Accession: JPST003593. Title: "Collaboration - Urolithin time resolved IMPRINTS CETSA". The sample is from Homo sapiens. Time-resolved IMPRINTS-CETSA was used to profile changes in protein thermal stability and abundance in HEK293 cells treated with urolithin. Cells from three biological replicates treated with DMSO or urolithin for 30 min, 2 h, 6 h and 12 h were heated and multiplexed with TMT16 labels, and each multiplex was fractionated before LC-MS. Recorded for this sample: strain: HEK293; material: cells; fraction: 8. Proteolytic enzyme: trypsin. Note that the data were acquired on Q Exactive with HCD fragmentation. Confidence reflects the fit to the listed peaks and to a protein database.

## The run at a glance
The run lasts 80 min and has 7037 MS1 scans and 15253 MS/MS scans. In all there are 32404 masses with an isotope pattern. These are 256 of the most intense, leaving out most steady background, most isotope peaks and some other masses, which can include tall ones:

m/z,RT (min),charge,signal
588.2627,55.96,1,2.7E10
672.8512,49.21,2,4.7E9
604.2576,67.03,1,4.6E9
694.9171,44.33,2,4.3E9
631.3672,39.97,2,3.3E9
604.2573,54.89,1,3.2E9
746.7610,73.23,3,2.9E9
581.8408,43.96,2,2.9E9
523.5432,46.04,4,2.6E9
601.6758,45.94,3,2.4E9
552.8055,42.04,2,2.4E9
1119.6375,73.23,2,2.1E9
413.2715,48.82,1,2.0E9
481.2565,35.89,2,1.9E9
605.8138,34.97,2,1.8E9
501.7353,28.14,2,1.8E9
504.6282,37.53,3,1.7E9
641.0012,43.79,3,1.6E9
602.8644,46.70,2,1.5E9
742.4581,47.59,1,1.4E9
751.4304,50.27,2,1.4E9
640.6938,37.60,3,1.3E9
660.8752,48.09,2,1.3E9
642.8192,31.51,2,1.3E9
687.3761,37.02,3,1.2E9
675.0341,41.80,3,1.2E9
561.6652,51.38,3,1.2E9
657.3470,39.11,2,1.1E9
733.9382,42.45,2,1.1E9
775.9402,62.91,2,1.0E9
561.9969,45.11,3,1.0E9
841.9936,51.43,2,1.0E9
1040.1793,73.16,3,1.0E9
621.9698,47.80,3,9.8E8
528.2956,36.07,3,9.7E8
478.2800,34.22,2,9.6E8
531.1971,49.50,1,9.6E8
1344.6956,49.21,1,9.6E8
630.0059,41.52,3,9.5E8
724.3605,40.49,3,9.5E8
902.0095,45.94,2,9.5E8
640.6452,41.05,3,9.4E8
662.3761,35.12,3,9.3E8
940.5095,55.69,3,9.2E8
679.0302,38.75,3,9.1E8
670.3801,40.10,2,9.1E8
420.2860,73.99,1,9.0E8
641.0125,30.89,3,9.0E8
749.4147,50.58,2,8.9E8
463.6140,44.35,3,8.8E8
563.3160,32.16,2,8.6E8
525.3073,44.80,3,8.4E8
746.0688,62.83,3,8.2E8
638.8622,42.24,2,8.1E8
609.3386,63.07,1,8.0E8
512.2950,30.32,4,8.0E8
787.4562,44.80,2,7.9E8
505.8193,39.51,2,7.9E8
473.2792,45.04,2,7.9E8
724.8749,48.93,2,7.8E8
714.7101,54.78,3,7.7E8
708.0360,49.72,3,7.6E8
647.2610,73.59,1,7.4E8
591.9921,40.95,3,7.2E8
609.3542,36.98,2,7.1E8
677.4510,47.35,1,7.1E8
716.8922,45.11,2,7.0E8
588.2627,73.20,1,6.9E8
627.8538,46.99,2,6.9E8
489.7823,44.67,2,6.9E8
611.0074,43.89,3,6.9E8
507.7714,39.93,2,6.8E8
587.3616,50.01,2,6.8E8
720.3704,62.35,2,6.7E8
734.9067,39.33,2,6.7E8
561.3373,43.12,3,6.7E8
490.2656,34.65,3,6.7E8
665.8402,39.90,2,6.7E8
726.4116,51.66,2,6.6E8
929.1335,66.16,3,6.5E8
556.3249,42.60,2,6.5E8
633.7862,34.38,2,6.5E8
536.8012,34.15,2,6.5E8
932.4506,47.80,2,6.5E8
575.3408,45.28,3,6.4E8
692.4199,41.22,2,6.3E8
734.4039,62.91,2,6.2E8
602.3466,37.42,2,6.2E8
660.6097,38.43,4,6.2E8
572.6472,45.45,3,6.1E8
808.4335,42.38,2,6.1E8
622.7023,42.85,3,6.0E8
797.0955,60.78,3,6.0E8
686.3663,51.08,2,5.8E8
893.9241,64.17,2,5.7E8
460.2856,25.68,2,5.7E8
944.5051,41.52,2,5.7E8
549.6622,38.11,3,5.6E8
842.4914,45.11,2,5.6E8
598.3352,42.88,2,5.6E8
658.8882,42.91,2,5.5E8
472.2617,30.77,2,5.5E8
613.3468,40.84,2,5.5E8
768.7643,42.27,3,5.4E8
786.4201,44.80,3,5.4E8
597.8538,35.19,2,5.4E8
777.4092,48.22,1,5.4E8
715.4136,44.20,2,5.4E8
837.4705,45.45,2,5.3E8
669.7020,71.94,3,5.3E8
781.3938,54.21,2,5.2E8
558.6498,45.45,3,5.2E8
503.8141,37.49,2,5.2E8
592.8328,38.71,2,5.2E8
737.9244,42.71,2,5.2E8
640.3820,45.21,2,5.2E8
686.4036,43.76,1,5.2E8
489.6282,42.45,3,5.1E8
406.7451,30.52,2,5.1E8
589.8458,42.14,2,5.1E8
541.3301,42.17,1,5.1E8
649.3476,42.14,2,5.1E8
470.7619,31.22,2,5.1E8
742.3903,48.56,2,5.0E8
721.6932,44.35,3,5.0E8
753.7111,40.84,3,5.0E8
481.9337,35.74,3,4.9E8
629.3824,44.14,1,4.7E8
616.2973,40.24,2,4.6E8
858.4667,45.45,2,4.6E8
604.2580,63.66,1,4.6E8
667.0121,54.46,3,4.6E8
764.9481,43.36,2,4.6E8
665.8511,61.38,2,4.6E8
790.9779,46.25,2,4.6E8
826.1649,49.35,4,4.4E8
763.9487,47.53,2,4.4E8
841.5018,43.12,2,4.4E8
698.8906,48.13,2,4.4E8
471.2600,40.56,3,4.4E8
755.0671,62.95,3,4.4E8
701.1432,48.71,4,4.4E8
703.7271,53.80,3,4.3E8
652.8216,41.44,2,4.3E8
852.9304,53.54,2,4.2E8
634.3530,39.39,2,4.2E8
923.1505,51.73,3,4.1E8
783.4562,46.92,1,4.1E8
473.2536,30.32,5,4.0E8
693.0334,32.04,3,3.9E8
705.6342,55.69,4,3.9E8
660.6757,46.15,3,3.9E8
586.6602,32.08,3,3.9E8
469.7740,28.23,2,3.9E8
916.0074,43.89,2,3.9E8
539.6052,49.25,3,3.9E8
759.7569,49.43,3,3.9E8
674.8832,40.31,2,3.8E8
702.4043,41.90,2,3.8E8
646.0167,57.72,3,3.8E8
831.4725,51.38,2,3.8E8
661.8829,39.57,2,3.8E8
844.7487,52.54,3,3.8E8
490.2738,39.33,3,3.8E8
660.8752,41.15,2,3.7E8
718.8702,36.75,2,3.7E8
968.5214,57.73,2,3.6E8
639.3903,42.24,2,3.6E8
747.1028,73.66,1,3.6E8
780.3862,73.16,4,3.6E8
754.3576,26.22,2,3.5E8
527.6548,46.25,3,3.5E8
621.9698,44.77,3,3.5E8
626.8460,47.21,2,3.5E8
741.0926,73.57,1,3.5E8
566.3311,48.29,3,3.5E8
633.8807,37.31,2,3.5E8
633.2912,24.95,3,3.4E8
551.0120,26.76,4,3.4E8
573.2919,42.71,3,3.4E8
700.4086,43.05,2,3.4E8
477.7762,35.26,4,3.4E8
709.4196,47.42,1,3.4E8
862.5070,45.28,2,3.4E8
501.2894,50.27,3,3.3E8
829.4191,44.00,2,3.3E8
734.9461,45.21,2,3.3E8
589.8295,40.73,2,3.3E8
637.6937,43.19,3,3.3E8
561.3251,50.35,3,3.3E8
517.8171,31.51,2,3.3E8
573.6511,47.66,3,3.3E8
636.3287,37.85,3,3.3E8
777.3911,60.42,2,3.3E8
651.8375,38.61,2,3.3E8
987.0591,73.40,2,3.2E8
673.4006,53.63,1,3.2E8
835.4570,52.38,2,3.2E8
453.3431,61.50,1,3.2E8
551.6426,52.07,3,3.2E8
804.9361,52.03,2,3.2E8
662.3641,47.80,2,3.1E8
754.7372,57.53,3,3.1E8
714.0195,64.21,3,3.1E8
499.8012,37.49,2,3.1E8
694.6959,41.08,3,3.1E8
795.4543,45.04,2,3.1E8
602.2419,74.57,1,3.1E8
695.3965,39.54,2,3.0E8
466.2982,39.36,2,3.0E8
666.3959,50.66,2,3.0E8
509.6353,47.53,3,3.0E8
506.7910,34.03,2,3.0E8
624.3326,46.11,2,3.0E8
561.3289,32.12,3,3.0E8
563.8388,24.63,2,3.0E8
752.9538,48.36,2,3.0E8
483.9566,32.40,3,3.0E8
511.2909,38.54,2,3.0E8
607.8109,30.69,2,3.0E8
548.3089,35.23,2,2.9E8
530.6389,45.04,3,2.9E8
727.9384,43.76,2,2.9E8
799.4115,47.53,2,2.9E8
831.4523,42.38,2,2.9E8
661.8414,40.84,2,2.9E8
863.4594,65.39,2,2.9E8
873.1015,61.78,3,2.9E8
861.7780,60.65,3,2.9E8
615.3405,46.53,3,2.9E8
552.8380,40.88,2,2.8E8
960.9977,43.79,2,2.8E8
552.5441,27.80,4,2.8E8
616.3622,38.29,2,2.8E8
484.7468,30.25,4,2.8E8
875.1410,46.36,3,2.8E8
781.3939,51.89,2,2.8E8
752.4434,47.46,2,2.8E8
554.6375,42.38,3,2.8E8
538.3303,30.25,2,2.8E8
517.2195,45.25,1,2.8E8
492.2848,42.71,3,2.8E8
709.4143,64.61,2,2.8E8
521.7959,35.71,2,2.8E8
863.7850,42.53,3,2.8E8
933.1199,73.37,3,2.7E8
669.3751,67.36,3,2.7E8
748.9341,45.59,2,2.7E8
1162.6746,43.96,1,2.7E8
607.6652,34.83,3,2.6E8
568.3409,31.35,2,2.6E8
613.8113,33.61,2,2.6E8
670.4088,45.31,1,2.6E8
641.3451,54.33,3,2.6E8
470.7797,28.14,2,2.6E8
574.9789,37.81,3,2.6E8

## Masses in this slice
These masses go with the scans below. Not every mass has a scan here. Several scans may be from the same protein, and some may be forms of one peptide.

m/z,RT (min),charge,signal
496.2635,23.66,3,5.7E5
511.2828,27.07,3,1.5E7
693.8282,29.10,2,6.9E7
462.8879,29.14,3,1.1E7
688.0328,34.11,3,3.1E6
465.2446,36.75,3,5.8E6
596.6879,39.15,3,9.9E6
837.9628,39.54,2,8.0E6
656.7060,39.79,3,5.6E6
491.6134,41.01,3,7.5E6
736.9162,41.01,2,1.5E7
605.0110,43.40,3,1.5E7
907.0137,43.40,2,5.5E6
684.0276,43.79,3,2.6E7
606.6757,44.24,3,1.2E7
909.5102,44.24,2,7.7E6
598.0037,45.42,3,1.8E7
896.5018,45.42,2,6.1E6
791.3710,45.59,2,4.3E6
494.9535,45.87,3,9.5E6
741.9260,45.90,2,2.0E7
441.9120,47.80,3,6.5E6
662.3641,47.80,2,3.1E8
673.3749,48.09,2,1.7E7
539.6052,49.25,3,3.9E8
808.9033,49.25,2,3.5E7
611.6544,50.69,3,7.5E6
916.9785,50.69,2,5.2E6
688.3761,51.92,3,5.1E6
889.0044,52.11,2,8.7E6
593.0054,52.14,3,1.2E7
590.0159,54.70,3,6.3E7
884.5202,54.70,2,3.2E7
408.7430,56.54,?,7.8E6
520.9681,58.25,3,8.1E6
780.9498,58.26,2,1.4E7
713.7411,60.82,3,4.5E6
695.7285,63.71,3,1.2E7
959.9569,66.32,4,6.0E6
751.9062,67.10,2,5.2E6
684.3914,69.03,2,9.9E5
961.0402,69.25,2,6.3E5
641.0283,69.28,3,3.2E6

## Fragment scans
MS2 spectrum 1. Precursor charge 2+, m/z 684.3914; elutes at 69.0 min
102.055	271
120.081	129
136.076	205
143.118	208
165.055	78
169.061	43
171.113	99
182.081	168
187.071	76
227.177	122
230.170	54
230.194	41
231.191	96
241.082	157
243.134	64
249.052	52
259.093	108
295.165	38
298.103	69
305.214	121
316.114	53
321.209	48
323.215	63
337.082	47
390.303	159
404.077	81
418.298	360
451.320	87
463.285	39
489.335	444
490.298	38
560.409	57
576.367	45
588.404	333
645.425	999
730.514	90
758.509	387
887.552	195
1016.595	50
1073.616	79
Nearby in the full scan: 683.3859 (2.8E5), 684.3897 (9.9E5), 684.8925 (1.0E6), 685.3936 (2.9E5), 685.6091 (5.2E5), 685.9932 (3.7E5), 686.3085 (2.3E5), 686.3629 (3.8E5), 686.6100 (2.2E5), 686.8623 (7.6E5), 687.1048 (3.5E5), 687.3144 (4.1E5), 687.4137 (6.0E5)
Best match: (tmtpro)-IAVGLEEGLY
Confidence: very high, 99%
Ion assignments:
imm E 102.06
imm Y 136.08
int(AV-28) 143.12
int(EG-18) 169.06
int(AV) 171.11
y1 182.08
int(EG) 187.07
int(EE-18) 241.08
int(LE) 243.13
int(EE) 259.09
y2 295.17
int(EEG-18) 298.10
cleaved tag 305.21
int(EEG) 316.11
a1 390.30
b1 418.30
b2 489.34
a3 560.41
b3 588.40
b4 645.43
a5 730.51
b5 758.51
b6 887.55
b7 1016.60
b8 1073.62

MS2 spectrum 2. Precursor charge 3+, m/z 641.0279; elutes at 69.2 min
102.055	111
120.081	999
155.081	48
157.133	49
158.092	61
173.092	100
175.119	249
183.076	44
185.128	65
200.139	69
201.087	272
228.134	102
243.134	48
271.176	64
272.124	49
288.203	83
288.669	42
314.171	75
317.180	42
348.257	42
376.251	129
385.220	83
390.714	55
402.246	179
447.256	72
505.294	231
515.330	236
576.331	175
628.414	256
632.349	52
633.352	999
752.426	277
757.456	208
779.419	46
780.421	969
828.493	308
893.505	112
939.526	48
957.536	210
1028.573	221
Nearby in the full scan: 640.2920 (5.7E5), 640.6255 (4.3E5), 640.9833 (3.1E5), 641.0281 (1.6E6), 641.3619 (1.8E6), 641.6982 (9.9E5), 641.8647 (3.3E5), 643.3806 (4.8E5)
Best match: (tmtpro)-AEAGFLAEAELLNLR
Confidence: very high, 99%
Ion assignments:
imm E 102.06
imm F 120.08
int(LA-28) 157.13
y1-17 158.09
int(EA-28) 173.09
y1 175.12
int(EA-18) 183.08
int(LA) 185.13
int(LN-28) 200.14
int(EA) 201.09
int(LN) 228.13
int(EL) 243.13
y2-17 271.18
int(AEA) 272.12
y2 288.20
int(LAE) 314.17
a1 348.26
b1 376.25
y3-17 385.22
y3 402.25
b2 505.29
y4 515.33
b3 576.33
y5 628.41
b4 633.35
a5 752.43
y6 757.46
b5 780.42
y7 828.49
b6 893.51
y8-18 939.53
y8 957.54
y9 1028.57

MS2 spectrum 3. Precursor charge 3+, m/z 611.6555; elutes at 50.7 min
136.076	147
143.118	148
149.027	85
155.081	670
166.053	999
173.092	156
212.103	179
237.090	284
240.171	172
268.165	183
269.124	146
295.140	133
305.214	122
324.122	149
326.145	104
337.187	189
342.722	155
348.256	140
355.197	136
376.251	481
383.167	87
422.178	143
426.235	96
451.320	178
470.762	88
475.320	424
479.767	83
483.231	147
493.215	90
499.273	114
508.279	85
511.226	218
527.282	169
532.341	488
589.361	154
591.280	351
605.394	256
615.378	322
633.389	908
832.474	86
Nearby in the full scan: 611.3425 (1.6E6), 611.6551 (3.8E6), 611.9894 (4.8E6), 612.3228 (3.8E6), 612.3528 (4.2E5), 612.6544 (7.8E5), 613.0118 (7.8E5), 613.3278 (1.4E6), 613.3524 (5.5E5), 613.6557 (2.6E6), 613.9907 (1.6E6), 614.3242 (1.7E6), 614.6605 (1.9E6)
Best match: (tmtpro)-AVGTPGGGGGGAVPGISAM(ox)
Confidence: high, 90%
Ion assignments:
int(PG) 155.08
y1 166.05
y2-64 173.09
int(PGG) 212.10
y2 237.09
int(AVP) 268.17
int(PGGG) 269.12
cleaved tag 305.21
y3 324.12
int(PGGGG) 326.15
a1 348.26
int(VGTP) 355.20
b1 376.25
int(PGGGGG) 383.17
int(PGISA) 426.24
b2 475.32
y6-64 527.28
b3 532.34
y6 591.28
a4 605.39
b4-18 615.38
b4 633.39

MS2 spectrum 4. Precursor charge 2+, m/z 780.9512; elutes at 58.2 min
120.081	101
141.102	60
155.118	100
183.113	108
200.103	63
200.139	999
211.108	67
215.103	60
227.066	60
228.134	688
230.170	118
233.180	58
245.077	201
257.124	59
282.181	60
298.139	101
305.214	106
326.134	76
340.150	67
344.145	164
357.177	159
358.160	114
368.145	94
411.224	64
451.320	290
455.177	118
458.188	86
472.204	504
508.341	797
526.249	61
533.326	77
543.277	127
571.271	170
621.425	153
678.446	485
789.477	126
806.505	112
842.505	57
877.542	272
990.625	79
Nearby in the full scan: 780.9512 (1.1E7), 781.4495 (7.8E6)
Best match: NIEDVIAQGIGK(tmtpro)
Confidence: very high, 99%
Ion assignments:
int(AQ) 200.10
a2 200.14
b2-17 211.11
int(DV) 215.10
int(ED-18) 227.07
b2 228.13
int(ED) 245.08
int(AQG) 257.12
cleaved tag 305.21
int(EDV-18) 326.13
b3-17 340.15
int(EDV) 344.15
b3 357.18
int(IED) 358.16
y1 451.32
b4-17 455.18
b4 472.20
y2 508.34
a5 543.28
b5 571.27
y3 621.43
y4 678.45
y5-17 789.48
y5 806.51
y6 877.54
y7 990.63

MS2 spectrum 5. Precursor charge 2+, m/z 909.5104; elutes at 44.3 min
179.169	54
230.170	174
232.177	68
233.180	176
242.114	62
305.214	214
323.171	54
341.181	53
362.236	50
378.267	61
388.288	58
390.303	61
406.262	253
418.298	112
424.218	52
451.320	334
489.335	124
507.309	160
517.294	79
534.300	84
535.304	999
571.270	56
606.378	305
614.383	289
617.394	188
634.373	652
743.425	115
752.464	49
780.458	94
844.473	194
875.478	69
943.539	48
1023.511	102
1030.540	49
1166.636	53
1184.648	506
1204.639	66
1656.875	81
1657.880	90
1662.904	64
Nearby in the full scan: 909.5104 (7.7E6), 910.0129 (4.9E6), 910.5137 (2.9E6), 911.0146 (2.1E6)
Best match: (tmtpro)-TEVPGSVTEYK(tmtpro)
Confidence: very high, 99%
Ion assignments:
int(PGS) 242.11
cleaved tag 305.21
int(VPGS) 341.18
a1 378.27
b1 406.26
y1 451.32
a2 507.31
b2-18 517.29
b2 535.30
int(PGSVTE) 571.27
a3 606.38
y2 614.38
b3 634.37
y3 743.43
y4 844.47
b6 875.48
y5 943.54
y8-18 1166.64
y8 1184.65
b9 1204.64

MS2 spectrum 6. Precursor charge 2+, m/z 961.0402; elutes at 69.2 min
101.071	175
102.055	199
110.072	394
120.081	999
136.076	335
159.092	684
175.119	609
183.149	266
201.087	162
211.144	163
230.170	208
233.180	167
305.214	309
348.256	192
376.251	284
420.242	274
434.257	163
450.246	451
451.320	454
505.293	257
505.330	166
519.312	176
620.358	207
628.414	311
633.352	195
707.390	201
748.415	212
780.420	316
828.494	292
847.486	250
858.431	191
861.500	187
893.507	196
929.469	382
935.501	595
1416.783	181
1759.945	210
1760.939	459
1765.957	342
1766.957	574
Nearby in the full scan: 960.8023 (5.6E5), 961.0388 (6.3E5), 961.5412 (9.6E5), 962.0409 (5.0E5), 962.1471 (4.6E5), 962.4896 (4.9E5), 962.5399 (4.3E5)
The same neutral mass as scan 2, in a different charge state and at about the same time. Recurring here: that scan's b1, b2, b4, b5, b6, y1, y5 and y7.
Best match: (tmtpro)-AEAGFLAEAELLNLR
Confidence: very high, 99%
Ion assignments:
imm E 102.06
imm F 120.08
y1 175.12
cleaved tag 305.21
a1 348.26
b1 376.25
b2 505.29
y5 628.41
b4 633.35
b5 780.42
y7 828.49
b6 893.51
y13 1416.78

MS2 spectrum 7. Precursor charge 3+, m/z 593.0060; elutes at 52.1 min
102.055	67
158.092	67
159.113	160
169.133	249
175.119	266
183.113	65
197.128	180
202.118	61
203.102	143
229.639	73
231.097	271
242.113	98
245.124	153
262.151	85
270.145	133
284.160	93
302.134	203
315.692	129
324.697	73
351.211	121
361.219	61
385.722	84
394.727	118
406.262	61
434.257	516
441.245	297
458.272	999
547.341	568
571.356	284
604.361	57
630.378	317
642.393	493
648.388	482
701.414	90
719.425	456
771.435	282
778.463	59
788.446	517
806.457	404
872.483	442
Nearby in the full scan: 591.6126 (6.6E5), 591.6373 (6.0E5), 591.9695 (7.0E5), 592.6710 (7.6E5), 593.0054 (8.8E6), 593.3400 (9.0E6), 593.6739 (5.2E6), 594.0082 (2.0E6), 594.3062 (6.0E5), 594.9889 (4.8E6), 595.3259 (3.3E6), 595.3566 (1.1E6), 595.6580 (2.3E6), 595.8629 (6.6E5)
Best match: (tmtpro)-ELTASVTEAIPVSR
Confidence: very high, 99%
Ion assignments:
imm E 102.06
y1-17 158.09
int(PV-28) 169.13
y1 175.12
int(PV) 197.13
int(TE-28) 203.10
y4^2 229.64
int(TE) 231.10
y2-17 245.12
y2 262.15
int(PVS) 284.16
int(TEA) 302.13
y3 361.22
a1 406.26
b1 434.26
y4-17 441.25
y4 458.27
b2 547.34
y5 571.36
b3-18 630.38
y6 642.39
b3 648.39
b4-18 701.41
b4 719.43
y7 771.44
a5 778.46
b5-18 788.45
b5 806.46
y8 872.48

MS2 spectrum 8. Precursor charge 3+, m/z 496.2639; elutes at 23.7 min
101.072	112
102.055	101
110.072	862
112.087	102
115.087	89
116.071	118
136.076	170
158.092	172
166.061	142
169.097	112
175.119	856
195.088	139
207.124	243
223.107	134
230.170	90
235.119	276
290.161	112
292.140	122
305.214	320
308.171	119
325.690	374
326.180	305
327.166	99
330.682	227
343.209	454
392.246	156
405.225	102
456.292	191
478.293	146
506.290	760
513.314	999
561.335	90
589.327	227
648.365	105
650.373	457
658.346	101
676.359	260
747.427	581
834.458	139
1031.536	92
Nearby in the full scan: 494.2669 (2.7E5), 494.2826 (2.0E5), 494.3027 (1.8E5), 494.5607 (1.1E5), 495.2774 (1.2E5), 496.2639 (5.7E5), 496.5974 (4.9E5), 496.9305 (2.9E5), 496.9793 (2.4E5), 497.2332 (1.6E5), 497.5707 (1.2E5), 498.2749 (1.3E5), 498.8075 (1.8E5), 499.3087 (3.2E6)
Best match: (tmtpro)-SNM(ox)SPHGLPAR
Confidence: very high, 99%
Ion assignments:
imm H 110.07
imm R-17 112.09
y1-17 158.09
int(PA) 169.10
y1 175.12
int(HG) 195.09
int(PH-28) 207.12
int(PH) 235.12
int(PHG) 292.14
cleaved tag 305.21
int(HGL) 308.17
y6^2 325.69
y3-17 326.18
y3 343.21
b1 392.25
int(PHGL) 405.23
y4 456.29
a2 478.29
b2 506.29
y5 513.31
b3-64 589.33
y6 650.37
b4-64 676.36
y7 747.43
y8 834.46
y10-64 1031.54

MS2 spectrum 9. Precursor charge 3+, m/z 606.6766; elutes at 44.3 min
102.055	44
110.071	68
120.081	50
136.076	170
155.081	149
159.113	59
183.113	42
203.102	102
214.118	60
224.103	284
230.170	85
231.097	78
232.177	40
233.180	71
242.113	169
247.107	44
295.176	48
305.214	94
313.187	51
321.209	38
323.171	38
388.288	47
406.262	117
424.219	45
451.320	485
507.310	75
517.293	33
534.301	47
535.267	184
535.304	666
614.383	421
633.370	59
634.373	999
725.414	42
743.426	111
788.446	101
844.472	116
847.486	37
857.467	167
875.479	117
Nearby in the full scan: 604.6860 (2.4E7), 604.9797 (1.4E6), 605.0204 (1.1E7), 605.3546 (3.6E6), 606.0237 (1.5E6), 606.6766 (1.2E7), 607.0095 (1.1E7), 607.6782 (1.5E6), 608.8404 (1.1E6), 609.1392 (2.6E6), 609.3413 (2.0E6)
The same neutral mass as scan 5, in a different charge state and at about the same time. Recurring here: that scan's b1, b2, b3, b6, y1, y2, y3 and y4.
Best match: (tmtpro)-TEVPGSVTEYK(tmtpro)
Confidence: very high, 99%
Ion assignments:
imm E 102.06
imm Y 136.08
int(PG) 155.08
int(TE-28) 203.10
int(PGS-18) 224.10
int(TE) 231.10
int(PGS) 242.11
cleaved tag 305.21
b1 406.26
y1 451.32
a2 507.31
b2-18 517.29
b2 535.30
y2 614.38
b3 634.37
y3-18 725.41
y3 743.43
b5 788.45
y4 844.47
a6 847.49
b6-18 857.47
b6 875.48

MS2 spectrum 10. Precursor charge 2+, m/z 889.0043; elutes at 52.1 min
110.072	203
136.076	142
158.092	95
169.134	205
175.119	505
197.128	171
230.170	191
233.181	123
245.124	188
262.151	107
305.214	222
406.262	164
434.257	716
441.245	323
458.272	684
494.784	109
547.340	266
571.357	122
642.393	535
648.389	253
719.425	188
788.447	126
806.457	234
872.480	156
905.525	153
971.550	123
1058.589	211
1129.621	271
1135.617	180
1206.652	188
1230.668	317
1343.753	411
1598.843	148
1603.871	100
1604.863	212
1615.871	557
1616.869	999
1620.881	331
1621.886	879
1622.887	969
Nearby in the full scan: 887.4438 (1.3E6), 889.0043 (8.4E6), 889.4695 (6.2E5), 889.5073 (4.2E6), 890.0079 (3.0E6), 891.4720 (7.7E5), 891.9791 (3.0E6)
The same neutral mass as scan 7, at another charge and at about the same time. Shared peaks include that scan's b4, b5, y1, y2, y4, y5, y6 and y8.
Best match: (tmtpro)-ELTASVTEAIPVSR
Confidence: very high, 99%
Ion assignments:
y1-17 158.09
int(PV-28) 169.13
y1 175.12
int(PV) 197.13
y2-17 245.12
y2 262.15
cleaved tag 305.21
a1 406.26
b1 434.26
y4-17 441.25
y4 458.27
b2 547.34
y5 571.36
y6 642.39
b3 648.39
b4 719.43
b5-18 788.45
b5 806.46
y8 872.48
b6 905.53
y9 971.55
y10 1058.59
y11 1129.62
b8 1135.62
b9 1206.65
y12 1230.67
y13 1343.75

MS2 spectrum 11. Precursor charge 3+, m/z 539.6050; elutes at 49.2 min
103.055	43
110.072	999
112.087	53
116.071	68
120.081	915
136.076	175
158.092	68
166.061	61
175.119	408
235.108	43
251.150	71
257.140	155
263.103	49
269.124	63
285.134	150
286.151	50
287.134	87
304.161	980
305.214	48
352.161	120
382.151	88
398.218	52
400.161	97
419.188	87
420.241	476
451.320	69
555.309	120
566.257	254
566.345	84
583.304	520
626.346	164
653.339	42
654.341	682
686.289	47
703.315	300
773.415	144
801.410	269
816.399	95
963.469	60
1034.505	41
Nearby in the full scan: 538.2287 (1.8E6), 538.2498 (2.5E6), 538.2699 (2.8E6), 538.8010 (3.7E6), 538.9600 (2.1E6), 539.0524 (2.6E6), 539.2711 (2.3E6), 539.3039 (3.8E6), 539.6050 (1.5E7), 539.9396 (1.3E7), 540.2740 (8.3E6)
Best match: (tmtpro)-DYAFIHFDER
Confidence: very high, 99%
Ion assignments:
imm H 110.07
imm R-17 112.09
imm F 120.08
imm Y 136.08
y1-17 158.09
y1 175.12
int(YA) 235.11
int(IH) 251.15
int(HF-28) 257.14
int(FD) 263.10
int(HF) 285.13
y2-18 286.15
y2-17 287.13
y2 304.16
cleaved tag 305.21
y5^2 352.16
int(FIH) 398.22
int(HFD) 400.16
y3 419.19
b1 420.24
a2 555.31
y4 566.26
b2 583.30
a3 626.35
b3 654.34
y5-17 686.29
y5 703.32
a4 773.42
b4 801.41
y6 816.40
y7 963.47
y8 1034.51

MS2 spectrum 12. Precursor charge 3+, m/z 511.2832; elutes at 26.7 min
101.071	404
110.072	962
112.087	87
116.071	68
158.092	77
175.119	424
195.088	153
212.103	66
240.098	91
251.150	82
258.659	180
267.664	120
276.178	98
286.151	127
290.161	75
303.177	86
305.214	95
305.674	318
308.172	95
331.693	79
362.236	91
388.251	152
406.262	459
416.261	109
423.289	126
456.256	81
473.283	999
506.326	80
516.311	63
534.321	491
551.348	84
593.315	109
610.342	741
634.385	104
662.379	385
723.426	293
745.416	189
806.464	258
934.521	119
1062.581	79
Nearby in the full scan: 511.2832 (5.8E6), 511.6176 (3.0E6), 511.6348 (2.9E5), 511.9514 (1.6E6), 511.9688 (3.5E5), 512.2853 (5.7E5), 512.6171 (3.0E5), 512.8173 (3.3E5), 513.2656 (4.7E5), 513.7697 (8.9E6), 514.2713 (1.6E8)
Best match: (tmtpro)-TQQM(ox)LHGLQR
Confidence: very high, 99%
Ion assignments:
imm Q 101.07
imm H 110.07
imm R-17 112.09
y1-17 158.09
y1 175.12
int(HG) 195.09
int(LH) 251.15
y2-17 286.15
y2 303.18
cleaved tag 305.21
y5^2 305.67
int(LHG) 308.17
b1 406.26
y3 416.26
y4-17 456.26
y4 473.28
a2 506.33
b2-18 516.31
b2 534.32
y5-17 593.32
y5 610.34
a3 634.39
b3 662.38
y6 723.43
b4-64 745.42
y7-64 806.46
y8-64 934.52
y9-64 1062.58

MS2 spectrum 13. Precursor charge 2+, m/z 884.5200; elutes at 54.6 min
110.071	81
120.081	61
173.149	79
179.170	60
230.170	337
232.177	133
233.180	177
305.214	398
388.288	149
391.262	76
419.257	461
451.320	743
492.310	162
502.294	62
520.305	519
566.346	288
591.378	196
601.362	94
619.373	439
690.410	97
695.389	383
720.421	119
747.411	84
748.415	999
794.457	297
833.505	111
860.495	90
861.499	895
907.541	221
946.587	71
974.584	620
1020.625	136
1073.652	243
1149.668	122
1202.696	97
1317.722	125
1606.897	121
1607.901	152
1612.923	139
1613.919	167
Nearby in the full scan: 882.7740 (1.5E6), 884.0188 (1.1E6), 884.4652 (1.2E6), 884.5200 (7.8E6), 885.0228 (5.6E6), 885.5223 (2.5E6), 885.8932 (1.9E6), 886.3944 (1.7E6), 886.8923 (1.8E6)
Best match: (tmtpro)-NTVELLVEDK(tmtpro)
Confidence: very high, 99%
Ion assignments:
cleaved tag 305.21
a1 391.26
b1 419.26
y1 451.32
a2 492.31
b2-18 502.29
b2 520.31
y2 566.35
a3 591.38
b3-18 601.36
b3 619.37
y3 695.39
a4 720.42
b4 748.42
y4 794.46
a5 833.51
b5 861.50
y5 907.54
a6 946.59
b6 974.58
y6 1020.63
b7 1073.65
y7 1149.67
b8 1202.70
b9 1317.72

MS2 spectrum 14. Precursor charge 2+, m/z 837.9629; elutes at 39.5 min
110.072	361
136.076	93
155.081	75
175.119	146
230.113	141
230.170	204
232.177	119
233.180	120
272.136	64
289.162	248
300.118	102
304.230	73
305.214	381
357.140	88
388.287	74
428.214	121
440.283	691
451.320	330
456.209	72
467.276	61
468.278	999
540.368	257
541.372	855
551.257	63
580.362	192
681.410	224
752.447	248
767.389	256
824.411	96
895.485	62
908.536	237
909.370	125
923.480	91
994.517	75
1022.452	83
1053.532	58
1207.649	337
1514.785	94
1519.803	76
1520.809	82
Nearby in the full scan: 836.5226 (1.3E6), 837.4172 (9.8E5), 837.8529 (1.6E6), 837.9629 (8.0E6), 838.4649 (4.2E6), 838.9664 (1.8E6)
Best match: (tmtpro)-YPSDGVATEK(tmtpro)
Confidence: very high, 99%
Ion assignments:
imm Y 136.08
int(PSD) 300.12
cleaved tag 305.21
int(PSDG) 357.14
a1 440.28
y1 451.32
int(PSDGV) 456.21
b1 468.28
y2 580.36
y3 681.41
y4 752.45
b4 767.39
b5 824.41
a6 895.49
y6 908.54
b6 923.48
b7 994.52
y9 1207.65

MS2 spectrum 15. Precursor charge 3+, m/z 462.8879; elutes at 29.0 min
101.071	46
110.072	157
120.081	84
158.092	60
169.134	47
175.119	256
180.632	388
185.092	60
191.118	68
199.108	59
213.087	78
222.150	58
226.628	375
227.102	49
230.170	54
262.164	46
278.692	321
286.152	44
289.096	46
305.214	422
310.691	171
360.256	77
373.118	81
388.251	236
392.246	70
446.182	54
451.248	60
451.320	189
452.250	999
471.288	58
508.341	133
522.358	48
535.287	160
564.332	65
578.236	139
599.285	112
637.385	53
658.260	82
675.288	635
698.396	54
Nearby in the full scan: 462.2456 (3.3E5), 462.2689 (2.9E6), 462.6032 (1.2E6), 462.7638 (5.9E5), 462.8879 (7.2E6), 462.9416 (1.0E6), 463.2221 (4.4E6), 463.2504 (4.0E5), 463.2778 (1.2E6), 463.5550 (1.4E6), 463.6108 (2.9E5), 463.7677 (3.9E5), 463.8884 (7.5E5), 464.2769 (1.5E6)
Best match: (tmtpro)-M(ox)M(ox)IPDC(cam)QR
Confidence: very high, 99%
Ion assignments:
imm Q 101.07
y1-17 158.09
y1 175.12
y2-17 286.15
cleaved tag 305.21
int(PDC(cam)) 373.12
y3-17 446.18
b1 452.25
b2-64 535.29
y4 578.24
b2 599.29
y5-17 658.26
y5 675.29

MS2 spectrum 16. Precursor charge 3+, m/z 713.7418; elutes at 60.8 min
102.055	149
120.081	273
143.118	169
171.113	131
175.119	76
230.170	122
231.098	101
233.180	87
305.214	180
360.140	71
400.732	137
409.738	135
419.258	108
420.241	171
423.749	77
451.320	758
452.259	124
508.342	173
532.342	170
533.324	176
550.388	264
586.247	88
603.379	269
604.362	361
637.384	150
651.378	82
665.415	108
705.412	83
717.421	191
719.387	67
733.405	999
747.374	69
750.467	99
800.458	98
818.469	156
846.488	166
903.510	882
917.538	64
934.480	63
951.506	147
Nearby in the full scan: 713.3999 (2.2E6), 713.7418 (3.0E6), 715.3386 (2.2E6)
Best match: (tmtpro)-NLANTVTEEILE(cam)K(tmtpro)
Confidence: high, 90%
Ion assignments:
imm E 102.06
cleaved tag 305.21
int(TEE) 360.14
b1 419.26
y1 451.32
b2 532.34
b3 603.38
y2 637.38
b4 717.42
y3 750.47
b5-18 800.46
b5 818.47
b6 917.54

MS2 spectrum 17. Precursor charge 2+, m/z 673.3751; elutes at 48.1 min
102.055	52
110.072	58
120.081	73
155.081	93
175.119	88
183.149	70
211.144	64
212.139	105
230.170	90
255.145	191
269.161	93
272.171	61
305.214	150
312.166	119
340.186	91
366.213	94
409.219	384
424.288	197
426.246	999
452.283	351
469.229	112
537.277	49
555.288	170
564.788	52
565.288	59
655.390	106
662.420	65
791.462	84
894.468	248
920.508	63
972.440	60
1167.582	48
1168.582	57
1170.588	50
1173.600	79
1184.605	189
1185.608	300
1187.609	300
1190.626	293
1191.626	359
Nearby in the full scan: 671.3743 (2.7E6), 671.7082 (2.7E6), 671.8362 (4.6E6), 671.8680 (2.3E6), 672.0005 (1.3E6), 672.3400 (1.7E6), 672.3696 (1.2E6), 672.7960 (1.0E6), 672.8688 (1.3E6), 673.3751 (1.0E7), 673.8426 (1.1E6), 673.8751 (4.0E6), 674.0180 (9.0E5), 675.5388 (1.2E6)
Best match: (tmtpro)-FPLEEPGPR
Confidence: very high, 99%
Ion assignments:
imm E 102.06
imm F 120.08
int(PG) 155.08
y1 175.12
int(PL-28) 183.15
int(PL) 211.14
y2-17 255.15
y2 272.17
cleaved tag 305.21
y3-17 312.17
int(PLE) 340.19
y4-17 409.22
a1 424.29
y4 426.25
b1 452.28
int(PLEE) 469.23
y5-18 537.28
y5 555.29
b3 662.42
b4 791.46
y8 894.47
b5 920.51

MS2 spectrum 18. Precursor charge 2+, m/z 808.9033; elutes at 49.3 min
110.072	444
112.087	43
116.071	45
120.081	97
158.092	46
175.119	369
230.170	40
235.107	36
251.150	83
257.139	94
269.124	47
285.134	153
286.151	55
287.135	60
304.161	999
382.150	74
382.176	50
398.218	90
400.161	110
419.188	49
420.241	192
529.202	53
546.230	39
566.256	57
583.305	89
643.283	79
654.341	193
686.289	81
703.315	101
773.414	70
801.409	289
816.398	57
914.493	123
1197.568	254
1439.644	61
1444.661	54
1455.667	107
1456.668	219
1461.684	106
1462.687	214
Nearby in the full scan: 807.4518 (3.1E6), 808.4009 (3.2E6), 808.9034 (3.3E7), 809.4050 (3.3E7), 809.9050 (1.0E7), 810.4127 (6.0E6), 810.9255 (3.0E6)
Same neutral mass as scan 11, in a different charge state and at about the same time. Shared peaks include that scan's b3, b4, y1, y2, y3, y4, y5 and y6.
Best match: (tmtpro)-DYAFIHFDER
Confidence: very high, 99%
Ion assignments:
imm H 110.07
imm R-17 112.09
imm F 120.08
y1-17 158.09
y1 175.12
int(YA) 235.11
int(IH) 251.15
int(HF-28) 257.14
int(HF) 285.13
y2-18 286.15
y2-17 287.14
y2 304.16
int(YAF) 382.18
int(FIH) 398.22
int(HFD) 400.16
y3 419.19
b1 420.24
int(HFDE) 529.20
y4 566.26
b2 583.31
b3 654.34
y5-17 686.29
y5 703.32
a4 773.41
b4 801.41
y6 816.40
b5 914.49
y9 1197.57

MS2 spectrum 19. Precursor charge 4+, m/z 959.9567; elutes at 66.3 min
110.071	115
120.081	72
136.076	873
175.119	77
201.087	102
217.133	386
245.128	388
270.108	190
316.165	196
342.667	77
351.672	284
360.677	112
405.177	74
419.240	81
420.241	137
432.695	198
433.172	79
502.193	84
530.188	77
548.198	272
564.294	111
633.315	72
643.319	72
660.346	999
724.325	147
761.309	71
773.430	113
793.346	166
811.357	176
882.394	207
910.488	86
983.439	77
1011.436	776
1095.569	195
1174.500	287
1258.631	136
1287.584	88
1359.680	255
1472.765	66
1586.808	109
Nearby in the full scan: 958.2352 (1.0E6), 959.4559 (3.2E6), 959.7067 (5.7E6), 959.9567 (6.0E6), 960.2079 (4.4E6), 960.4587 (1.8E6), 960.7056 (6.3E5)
Best match: (tmtpro)-DGSC(cam)SAEYIPFAPGDYDVNITYGGAHIPGSPFR selected as M+2
Confidence: very high, 99%
Ion assignments:
imm H 110.07
imm F 120.08
imm Y 136.08
y1 175.12
int(AE) 201.09
y4-17^2 245.13
int(PGD) 270.11
int(PFA) 316.17
y3 419.24
b1 420.24
int(PGDY) 433.17
int(PGDYD) 548.20
b3 564.29
y6-17 643.32
y6 660.35
b4 724.33
y7 773.43
b5-18 793.35
b5 811.36
b6 882.39
y8 910.49
a7 983.44
b7 1011.44
y11 1095.57
b8 1174.50
y12 1258.63
b9 1287.58
y13 1359.68
y14 1472.77
y15 1586.81

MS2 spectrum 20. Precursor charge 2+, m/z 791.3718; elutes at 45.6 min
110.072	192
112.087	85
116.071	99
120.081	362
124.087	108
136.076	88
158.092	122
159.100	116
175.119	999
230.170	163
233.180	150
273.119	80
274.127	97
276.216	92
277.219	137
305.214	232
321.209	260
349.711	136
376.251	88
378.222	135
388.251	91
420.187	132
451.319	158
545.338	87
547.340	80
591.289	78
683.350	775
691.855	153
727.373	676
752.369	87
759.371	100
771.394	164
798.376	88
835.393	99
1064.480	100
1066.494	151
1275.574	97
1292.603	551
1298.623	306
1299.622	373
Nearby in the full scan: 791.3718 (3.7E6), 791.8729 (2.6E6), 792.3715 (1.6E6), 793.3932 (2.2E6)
Best match: (tmtpro)-M(ox)ANM(ox)DFVFDR
Confidence: high, 90%
Ion assignments:
imm R-17 112.09
imm F 120.08
y1-17 158.09
y1 175.12
y2-17 273.12
cleaved tag 305.21
y3-17 420.19
y5 683.35
prec-64^2 759.37
y6 798.38
b5-64 835.39
y9-64 1066.49
b8-17 1275.57
b8 1292.60

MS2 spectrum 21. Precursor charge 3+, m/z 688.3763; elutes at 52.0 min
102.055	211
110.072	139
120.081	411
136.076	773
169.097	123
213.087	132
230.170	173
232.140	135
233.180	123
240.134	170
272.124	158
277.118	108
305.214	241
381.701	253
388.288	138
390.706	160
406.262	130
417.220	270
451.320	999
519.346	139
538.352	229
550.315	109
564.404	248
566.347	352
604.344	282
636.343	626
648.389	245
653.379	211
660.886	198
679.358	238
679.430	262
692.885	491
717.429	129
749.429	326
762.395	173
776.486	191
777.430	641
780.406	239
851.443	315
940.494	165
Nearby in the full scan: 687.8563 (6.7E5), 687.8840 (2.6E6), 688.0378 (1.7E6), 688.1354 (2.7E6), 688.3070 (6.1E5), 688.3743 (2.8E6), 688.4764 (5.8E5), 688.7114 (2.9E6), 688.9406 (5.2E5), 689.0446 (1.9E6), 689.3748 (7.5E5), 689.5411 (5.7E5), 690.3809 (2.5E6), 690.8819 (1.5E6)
Best match: (tmtpro)-STGETAVSAFEIDK(tmtpro)
Confidence: very high, 98%
Ion assignments:
imm E 102.06
imm F 120.08
cleaved tag 305.21
y1 451.32
b3 550.32
y2 566.35
b4 679.36
y3 679.43
y10^2 692.89
b5-18 762.40
b5 780.41
b6 851.44

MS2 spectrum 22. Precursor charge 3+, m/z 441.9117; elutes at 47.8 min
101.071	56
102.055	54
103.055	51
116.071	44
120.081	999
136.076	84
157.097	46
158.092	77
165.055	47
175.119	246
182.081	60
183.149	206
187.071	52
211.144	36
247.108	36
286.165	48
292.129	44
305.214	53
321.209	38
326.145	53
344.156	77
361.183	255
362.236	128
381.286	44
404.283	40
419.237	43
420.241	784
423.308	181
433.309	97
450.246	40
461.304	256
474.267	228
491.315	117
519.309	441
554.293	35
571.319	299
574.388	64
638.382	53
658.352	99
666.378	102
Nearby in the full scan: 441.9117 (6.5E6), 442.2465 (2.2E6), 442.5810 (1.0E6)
Best match: (tmtpro)-DVFSPIGER
Confidence: very high, 99%
Ion assignments:
imm E 102.06
imm F 120.08
y1-17 158.09
y1 175.12
int(PI-28) 183.15
int(GE) 187.07
int(PI) 211.14
y5^2 286.17
cleaved tag 305.21
y3-17 344.16
y3 361.18
b1 420.24
y4 474.27
a2 491.32
b2 519.31
y5-17 554.29
y5 571.32
a3 638.38
y6 658.35
b3 666.38

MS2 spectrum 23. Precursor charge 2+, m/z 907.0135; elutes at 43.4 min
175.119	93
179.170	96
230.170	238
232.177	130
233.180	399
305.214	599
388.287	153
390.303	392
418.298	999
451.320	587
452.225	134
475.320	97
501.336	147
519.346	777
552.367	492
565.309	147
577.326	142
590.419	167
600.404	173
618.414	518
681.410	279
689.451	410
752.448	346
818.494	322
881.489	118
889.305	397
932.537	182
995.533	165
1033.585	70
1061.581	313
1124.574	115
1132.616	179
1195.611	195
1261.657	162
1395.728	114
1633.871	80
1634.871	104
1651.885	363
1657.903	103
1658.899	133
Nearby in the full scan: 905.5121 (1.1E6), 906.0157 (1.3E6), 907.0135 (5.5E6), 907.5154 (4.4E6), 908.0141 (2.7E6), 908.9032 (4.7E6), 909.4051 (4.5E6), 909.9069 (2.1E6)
Best match: (tmtpro)-LTVAENEAETK(tmtpro)
Confidence: very high, 99%
Ion assignments:
cleaved tag 305.21
a1 390.30
b1 418.30
y1 451.32
b2-18 501.34
b2 519.35
y2 552.37
a3 590.42
b3-18 600.40
b3 618.41
y3 681.41
b4 689.45
y4 752.45
b5 818.49
y5 881.49
b6 932.54
y6 995.53
a7 1033.59
b7 1061.58
y7 1124.57
b8 1132.62
y8 1195.61
b9 1261.66
y10 1395.73

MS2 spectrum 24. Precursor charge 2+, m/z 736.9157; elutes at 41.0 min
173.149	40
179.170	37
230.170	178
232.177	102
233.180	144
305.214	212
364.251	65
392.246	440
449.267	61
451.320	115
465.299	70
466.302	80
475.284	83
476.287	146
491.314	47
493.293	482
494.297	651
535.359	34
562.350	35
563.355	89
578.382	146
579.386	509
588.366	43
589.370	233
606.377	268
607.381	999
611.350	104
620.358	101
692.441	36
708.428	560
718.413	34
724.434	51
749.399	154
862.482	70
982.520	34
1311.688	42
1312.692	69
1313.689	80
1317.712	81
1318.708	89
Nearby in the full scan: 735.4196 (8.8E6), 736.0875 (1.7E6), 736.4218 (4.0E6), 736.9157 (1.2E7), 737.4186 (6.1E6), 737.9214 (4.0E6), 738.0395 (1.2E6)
Best match: (tmtpro)-SVEELC(cam)K(tmtpro)
Confidence: very high, 99%
Ion assignments:
cleaved tag 305.21
a1 364.25
b1 392.25
y1 451.32
b2 491.31
y2 611.35
b3 620.36
y3 724.43
b4 749.40
b5 862.48
y5 982.52

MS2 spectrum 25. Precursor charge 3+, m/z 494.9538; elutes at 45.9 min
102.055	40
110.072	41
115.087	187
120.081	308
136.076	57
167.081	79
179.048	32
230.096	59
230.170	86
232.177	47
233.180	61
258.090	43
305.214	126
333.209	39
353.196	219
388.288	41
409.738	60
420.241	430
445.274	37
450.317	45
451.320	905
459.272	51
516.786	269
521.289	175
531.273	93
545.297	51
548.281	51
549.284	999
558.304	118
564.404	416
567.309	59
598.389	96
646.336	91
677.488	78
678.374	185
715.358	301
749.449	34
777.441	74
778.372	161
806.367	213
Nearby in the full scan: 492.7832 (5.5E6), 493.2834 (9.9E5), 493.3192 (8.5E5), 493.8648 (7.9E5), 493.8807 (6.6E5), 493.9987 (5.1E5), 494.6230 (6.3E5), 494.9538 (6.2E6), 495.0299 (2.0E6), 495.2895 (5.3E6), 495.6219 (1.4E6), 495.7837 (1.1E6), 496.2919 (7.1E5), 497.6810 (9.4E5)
Best match: (tmtpro)-DEPC(cam)LLK(tmtpro)
Confidence: very high, 99%
Ion assignments:
imm E 102.06
int(PC(cam)-28) 230.10
int(PC(cam)) 258.09
cleaved tag 305.21
b1 420.24
y1 451.32
y5-17^2 459.27
a2 521.29
b2-18 531.27
b2 549.28
y2 564.40
b3 646.34
y3 677.49
a4 778.37
b4 806.37

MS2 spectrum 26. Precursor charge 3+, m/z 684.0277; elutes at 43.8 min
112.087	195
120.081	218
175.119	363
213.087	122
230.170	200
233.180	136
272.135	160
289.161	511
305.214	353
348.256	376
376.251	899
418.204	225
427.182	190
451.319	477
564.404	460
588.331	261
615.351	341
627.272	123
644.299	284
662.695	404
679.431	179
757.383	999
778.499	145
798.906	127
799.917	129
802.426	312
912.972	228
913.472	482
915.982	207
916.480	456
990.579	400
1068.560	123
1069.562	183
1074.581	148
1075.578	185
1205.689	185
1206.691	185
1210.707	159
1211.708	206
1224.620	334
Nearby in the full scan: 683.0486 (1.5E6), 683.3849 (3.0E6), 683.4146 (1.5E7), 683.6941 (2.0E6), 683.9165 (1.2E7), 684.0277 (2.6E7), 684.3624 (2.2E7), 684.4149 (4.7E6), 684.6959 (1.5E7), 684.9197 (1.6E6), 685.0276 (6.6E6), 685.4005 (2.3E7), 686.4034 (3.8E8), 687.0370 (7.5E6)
Best match: (tmtpro)-M(ox)AFRPGVVDLPEENR
Confidence: very high, 99%
Ion assignments:
imm R-17 112.09
imm F 120.08
y1 175.12
y2-17 272.14
y2 289.16
cleaved tag 305.21
y3 418.20
y5-17 627.27
y5 644.30
prec-64^3 662.70
y6 757.38
y14^2 799.92
y11 1224.62

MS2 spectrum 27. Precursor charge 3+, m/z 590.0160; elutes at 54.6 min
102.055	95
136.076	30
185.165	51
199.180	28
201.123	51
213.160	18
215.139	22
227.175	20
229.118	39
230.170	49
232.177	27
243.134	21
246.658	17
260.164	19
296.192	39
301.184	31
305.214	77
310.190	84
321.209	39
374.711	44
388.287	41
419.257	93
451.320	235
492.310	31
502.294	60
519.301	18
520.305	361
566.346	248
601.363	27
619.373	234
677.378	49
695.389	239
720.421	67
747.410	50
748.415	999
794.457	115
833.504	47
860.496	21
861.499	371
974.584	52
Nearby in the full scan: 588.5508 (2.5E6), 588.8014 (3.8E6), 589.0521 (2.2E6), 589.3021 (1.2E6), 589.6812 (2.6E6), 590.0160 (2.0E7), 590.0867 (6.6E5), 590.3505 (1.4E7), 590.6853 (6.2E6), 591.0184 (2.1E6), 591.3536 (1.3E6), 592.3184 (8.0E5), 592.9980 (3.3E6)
Same neutral mass as scan 13, in a different charge state and at about the same time. The peaks in common include that scan's b3, b4, b5, b6, y1, y2, y3 and y4.
Best match: (tmtpro)-NTVELLVEDK(tmtpro)
Confidence: very high, 99%
Ion assignments:
imm E 102.06
int(LV-28) 185.17
int(LL-28) 199.18
int(TV) 201.12
int(LV) 213.16
int(EL-28) 215.14
int(LL) 227.18
int(VE) 229.12
int(EL) 243.13
cleaved tag 305.21
b1 419.26
y1 451.32
a2 492.31
b2-18 502.29
b2 520.31
y2 566.35
b3-18 601.36
b3 619.37
y3-18 677.38
y3 695.39
a4 720.42
b4 748.42
y4 794.46
a5 833.50
b5 861.50
b6 974.58

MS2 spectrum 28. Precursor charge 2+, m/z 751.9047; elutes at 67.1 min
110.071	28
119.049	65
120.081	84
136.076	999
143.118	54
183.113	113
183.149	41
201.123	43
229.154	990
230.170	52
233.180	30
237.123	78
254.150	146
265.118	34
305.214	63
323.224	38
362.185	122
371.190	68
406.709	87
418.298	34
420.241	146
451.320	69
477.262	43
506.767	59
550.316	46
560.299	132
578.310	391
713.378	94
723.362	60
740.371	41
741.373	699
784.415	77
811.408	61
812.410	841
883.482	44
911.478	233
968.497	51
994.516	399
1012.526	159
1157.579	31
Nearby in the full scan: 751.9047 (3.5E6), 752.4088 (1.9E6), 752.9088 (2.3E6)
Best match: (tmtpro)-DGTYAVTYVPL
Confidence: very high, 99%
Ion assignments:
imm Y 136.08
int(VT-18) 183.11
int(VT) 201.12
y2 229.15
int(TY-28) 237.12
int(TY) 265.12
cleaved tag 305.21
b1 420.24
b2 477.26
a3 550.32
b3-18 560.30
b3 578.31
a4 713.38
b4-18 723.36
b4 741.37
a5 784.42
b5 812.41
a6 883.48
b6 911.48
b7-18 994.52
b7 1012.53
b8-18 1157.58

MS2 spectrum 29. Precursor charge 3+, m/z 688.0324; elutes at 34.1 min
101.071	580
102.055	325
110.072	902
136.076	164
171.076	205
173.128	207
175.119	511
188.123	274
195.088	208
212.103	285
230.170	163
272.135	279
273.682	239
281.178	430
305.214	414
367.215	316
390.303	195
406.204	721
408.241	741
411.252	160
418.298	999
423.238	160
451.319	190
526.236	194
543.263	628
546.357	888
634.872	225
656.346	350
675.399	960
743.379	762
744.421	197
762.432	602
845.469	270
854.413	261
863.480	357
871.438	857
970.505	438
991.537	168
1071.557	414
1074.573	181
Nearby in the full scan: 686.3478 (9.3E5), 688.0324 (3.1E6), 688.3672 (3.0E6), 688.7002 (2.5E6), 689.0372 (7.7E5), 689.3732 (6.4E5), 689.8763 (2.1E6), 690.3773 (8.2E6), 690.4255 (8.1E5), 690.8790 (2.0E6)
Best match: (tmtpro)-LQESTQTVQSLHGSSR
Confidence: very high, 99%
Ion assignments:
imm Q 101.07
imm E 102.06
imm H 110.07
y1 175.12
int(HG) 195.09
y5^2 272.14
cleaved tag 305.21
a1 390.30
y4 406.20
b1 418.30
y5-17 526.24
y5 543.26
b2 546.36
y6 656.35
b3 675.40
y7 743.38
b4-18 744.42
b4 762.43
b5-18 845.47
y8-17 854.41
b5 863.48
y8 871.44
y9 970.51
b6 991.54
y10 1071.56
b7-18 1074.57

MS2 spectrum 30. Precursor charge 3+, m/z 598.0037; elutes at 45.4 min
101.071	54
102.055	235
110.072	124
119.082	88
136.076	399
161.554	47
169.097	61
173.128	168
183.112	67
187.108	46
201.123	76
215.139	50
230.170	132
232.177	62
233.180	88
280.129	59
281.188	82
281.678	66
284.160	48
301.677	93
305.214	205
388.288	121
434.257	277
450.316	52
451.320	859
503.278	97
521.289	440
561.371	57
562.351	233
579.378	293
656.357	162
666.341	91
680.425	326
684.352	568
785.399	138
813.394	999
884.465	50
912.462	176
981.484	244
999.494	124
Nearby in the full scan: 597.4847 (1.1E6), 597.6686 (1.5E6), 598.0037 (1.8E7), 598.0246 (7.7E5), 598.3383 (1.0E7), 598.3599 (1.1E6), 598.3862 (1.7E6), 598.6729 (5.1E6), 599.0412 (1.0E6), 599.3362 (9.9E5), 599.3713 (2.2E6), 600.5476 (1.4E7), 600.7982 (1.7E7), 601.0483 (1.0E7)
Best match: (tmtpro)-ESYEVSLTQK(tmtpro)
Confidence: very high, 99%
Ion assignments:
imm Q 101.07
imm E 102.06
imm Y 136.08
int(VS-18) 169.10
int(SL-28) 173.13
int(SL-18) 183.11
int(VS) 187.11
int(SL) 201.12
int(LT) 215.14
y2-17^2 281.68
cleaved tag 305.21
b1 434.26
y1 451.32
b2-18 503.28
b2 521.29
y2-18 561.37
y2-17 562.35
y2 579.38
a3 656.36
b3-18 666.34
y3 680.43
b3 684.35
a4 785.40
b4 813.39
a5 884.47
b5 912.46
b6-18 981.48
b6 999.49

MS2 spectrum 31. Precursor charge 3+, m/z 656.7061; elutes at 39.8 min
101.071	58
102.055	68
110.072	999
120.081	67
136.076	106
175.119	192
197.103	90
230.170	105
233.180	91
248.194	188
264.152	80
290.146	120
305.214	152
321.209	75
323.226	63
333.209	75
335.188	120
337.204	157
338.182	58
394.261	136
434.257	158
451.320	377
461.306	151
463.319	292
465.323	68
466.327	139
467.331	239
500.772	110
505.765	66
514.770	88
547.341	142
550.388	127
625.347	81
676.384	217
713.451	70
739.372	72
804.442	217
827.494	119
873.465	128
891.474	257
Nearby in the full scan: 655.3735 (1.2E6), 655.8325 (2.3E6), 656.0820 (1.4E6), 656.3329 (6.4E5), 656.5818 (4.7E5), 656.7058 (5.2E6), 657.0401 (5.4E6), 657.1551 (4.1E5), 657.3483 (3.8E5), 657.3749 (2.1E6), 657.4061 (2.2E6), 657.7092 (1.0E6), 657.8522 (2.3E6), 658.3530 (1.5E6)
Best match: (tmtpro)-ELEQSHINYVK(tmtpro)
Confidence: very high, 99%
Ion assignments:
imm Q 101.07
imm E 102.06
imm H 110.07
imm Y 136.08
cleaved tag 305.21
int(SHI) 338.18
b1 434.26
y1 451.32
b6-18^2 505.77
b6^2 514.77
b2 547.34
y2 550.39
b3 676.38
y3 713.45
b4 804.44
y4 827.49
b5-18 873.47
b5 891.47

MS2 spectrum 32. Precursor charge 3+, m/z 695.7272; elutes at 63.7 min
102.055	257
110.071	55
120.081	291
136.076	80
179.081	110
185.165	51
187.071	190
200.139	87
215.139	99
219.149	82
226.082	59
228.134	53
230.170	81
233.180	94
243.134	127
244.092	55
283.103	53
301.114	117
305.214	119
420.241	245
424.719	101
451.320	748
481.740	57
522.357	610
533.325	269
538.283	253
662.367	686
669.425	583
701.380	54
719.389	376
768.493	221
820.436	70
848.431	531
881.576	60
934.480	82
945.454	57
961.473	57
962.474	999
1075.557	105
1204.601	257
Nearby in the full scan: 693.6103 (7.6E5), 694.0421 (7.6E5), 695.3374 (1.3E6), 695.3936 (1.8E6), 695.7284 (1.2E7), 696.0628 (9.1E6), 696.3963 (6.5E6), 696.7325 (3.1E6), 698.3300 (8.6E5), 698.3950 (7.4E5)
Best match: (tmtpro)-DLEGENIEIVFAK(tmtpro)
Confidence: very high, 99%
Ion assignments:
imm E 102.06
imm F 120.08
int(EG) 187.07
int(NI-28) 200.14
int(LE-28) 215.14
int(EN-18) 226.08
int(NI) 228.13
int(LE) 243.13
int(EN) 244.09
int(GEN-18) 283.10
int(GEN) 301.11
cleaved tag 305.21
b1 420.24
y1 451.32
y2 522.36
b2 533.33
b3 662.37
y3 669.43
b4-18 701.38
b4 719.39
y4 768.49
a5 820.44
b5 848.43
y5 881.58
a6 934.48
b6-17 945.45
b6 962.47
b7 1075.56
b8 1204.60

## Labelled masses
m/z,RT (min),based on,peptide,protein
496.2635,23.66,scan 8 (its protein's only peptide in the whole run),(tmtpro)-SNM(ox)SPHGLPAR,MTA1 (rests on one peptide)
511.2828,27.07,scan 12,(tmtpro)-TQQM(ox)LHGLQR,RAD21
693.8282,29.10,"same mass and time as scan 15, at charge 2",(tmtpro)-M(ox)M(ox)IPDC(cam)QR,TBCA
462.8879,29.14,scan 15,(tmtpro)-M(ox)M(ox)IPDC(cam)QR,TBCA
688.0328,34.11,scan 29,(tmtpro)-LQESTQTVQSLHGSSR,CDC42BPB
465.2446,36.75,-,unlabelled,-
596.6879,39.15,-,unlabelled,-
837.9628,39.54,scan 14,(tmtpro)-YPSDGVATEK(tmtpro),TKT
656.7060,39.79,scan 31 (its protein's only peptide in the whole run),(tmtpro)-ELEQSHINYVK(tmtpro),GCC2 (rests on one peptide)
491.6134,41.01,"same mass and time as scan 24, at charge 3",(tmtpro)-SVEELC(cam)K(tmtpro),TKT
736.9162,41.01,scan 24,(tmtpro)-SVEELC(cam)K(tmtpro),TKT
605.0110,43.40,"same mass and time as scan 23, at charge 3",(tmtpro)-LTVAENEAETK(tmtpro),EPRS1
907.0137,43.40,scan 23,(tmtpro)-LTVAENEAETK(tmtpro),EPRS1
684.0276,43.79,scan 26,(tmtpro)-M(ox)AFRPGVVDLPEENR,RAD21
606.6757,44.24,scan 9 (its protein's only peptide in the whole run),(tmtpro)-TEVPGSVTEYK(tmtpro),MPI (rests on one peptide)
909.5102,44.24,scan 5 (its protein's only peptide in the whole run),(tmtpro)-TEVPGSVTEYK(tmtpro),MPI (rests on one peptide)
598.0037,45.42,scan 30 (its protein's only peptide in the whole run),(tmtpro)-ESYEVSLTQK(tmtpro),OCIAD1 (rests on one peptide)
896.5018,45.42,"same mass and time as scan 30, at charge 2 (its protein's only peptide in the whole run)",(tmtpro)-ESYEVSLTQK(tmtpro),OCIAD1 (rests on one peptide)
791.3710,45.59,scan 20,(tmtpro)-M(ox)ANM(ox)DFVFDR,CMTR1
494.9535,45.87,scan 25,(tmtpro)-DEPC(cam)LLK(tmtpro),FLNB
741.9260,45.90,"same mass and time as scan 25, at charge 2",(tmtpro)-DEPC(cam)LLK(tmtpro),FLNB
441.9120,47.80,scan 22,(tmtpro)-DVFSPIGER,NPEPPS
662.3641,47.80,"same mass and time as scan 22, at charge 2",(tmtpro)-DVFSPIGER,NPEPPS
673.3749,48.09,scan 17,(tmtpro)-FPLEEPGPR,PRRC2A
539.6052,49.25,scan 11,(tmtpro)-DYAFIHFDER,SYNCRIP
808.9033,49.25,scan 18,(tmtpro)-DYAFIHFDER,SYNCRIP
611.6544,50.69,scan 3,(tmtpro)-AVGTPGGGGGGAVPGISAM(ox),PRRC2A
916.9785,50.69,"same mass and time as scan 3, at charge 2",(tmtpro)-AVGTPGGGGGGAVPGISAM(ox),PRRC2A
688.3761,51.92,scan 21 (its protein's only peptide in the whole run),(tmtpro)-STGETAVSAFEIDK(tmtpro),FBXO9 (rests on one peptide)
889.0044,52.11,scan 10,(tmtpro)-ELTASVTEAIPVSR,PRRC2A
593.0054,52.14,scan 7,(tmtpro)-ELTASVTEAIPVSR,PRRC2A
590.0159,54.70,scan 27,(tmtpro)-NTVELLVEDK(tmtpro),FLNB
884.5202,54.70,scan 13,(tmtpro)-NTVELLVEDK(tmtpro),FLNB
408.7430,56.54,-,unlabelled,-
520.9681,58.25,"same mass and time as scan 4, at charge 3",NIEDVIAQGIGK(tmtpro),RPLP2
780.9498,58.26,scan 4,NIEDVIAQGIGK(tmtpro),RPLP2
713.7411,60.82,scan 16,(tmtpro)-NLANTVTEEILE(cam)K(tmtpro),SYNCRIP
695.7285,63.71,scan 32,(tmtpro)-DLEGENIEIVFAK(tmtpro),SYNCRIP
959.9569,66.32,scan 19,(tmtpro)-DGSC(cam)SAEYIPFAPGDYDVNITYGGAHIPGSPFR selected as M+2,FLNB
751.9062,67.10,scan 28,(tmtpro)-DGTYAVTYVPL,FLNB
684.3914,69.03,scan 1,(tmtpro)-IAVGLEEGLY,CDC42BPB
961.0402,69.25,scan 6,(tmtpro)-AEAGFLAEAELLNLR,TKT
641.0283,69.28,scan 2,(tmtpro)-AEAGFLAEAELLNLR,TKT

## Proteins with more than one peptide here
- Scans 1 and 29: 2 peptides of Serine/threonine-protein kinase MRCK beta (CDC42BPB, Q9Y5S2). These scans cover residues 461-476 and 1254-1263 of its 1711 residues.
- Scans 2, 6, 14 and 24: 3 peptides of Transketolase (TKT, P29401). These scans cover residues 87-101, 220-226 and 447-456 of its 623 residues.
- Scans 3, 7, 10 and 17: 3 peptides of Protein PRRC2A (PRRC2A, P48634). These scans cover residues 854-862, 1350-1368 and 1784-1797 of its 2157 residues.
- Scans 11, 16, 18 and 32: 3 peptides of Heterogeneous nuclear ribonucleoprotein Q (SYNCRIP, O60506). These scans cover residues 344-356, 372-381 and 395-407 of its 623 residues.
- Scans 12 and 26: 2 peptides of Double-strand-break repair protein rad21 homolog (RAD21, O60216). These scans cover residues 87-101 and 560-569 of its 631 residues.
- Scans 13, 19, 25, 27 and 28: 4 peptides of Filamin-B (FLNB, O75369). These scans cover residues 400-409, 1187-1197, 1380-1412 and 1949-1955 of its 2602 residues.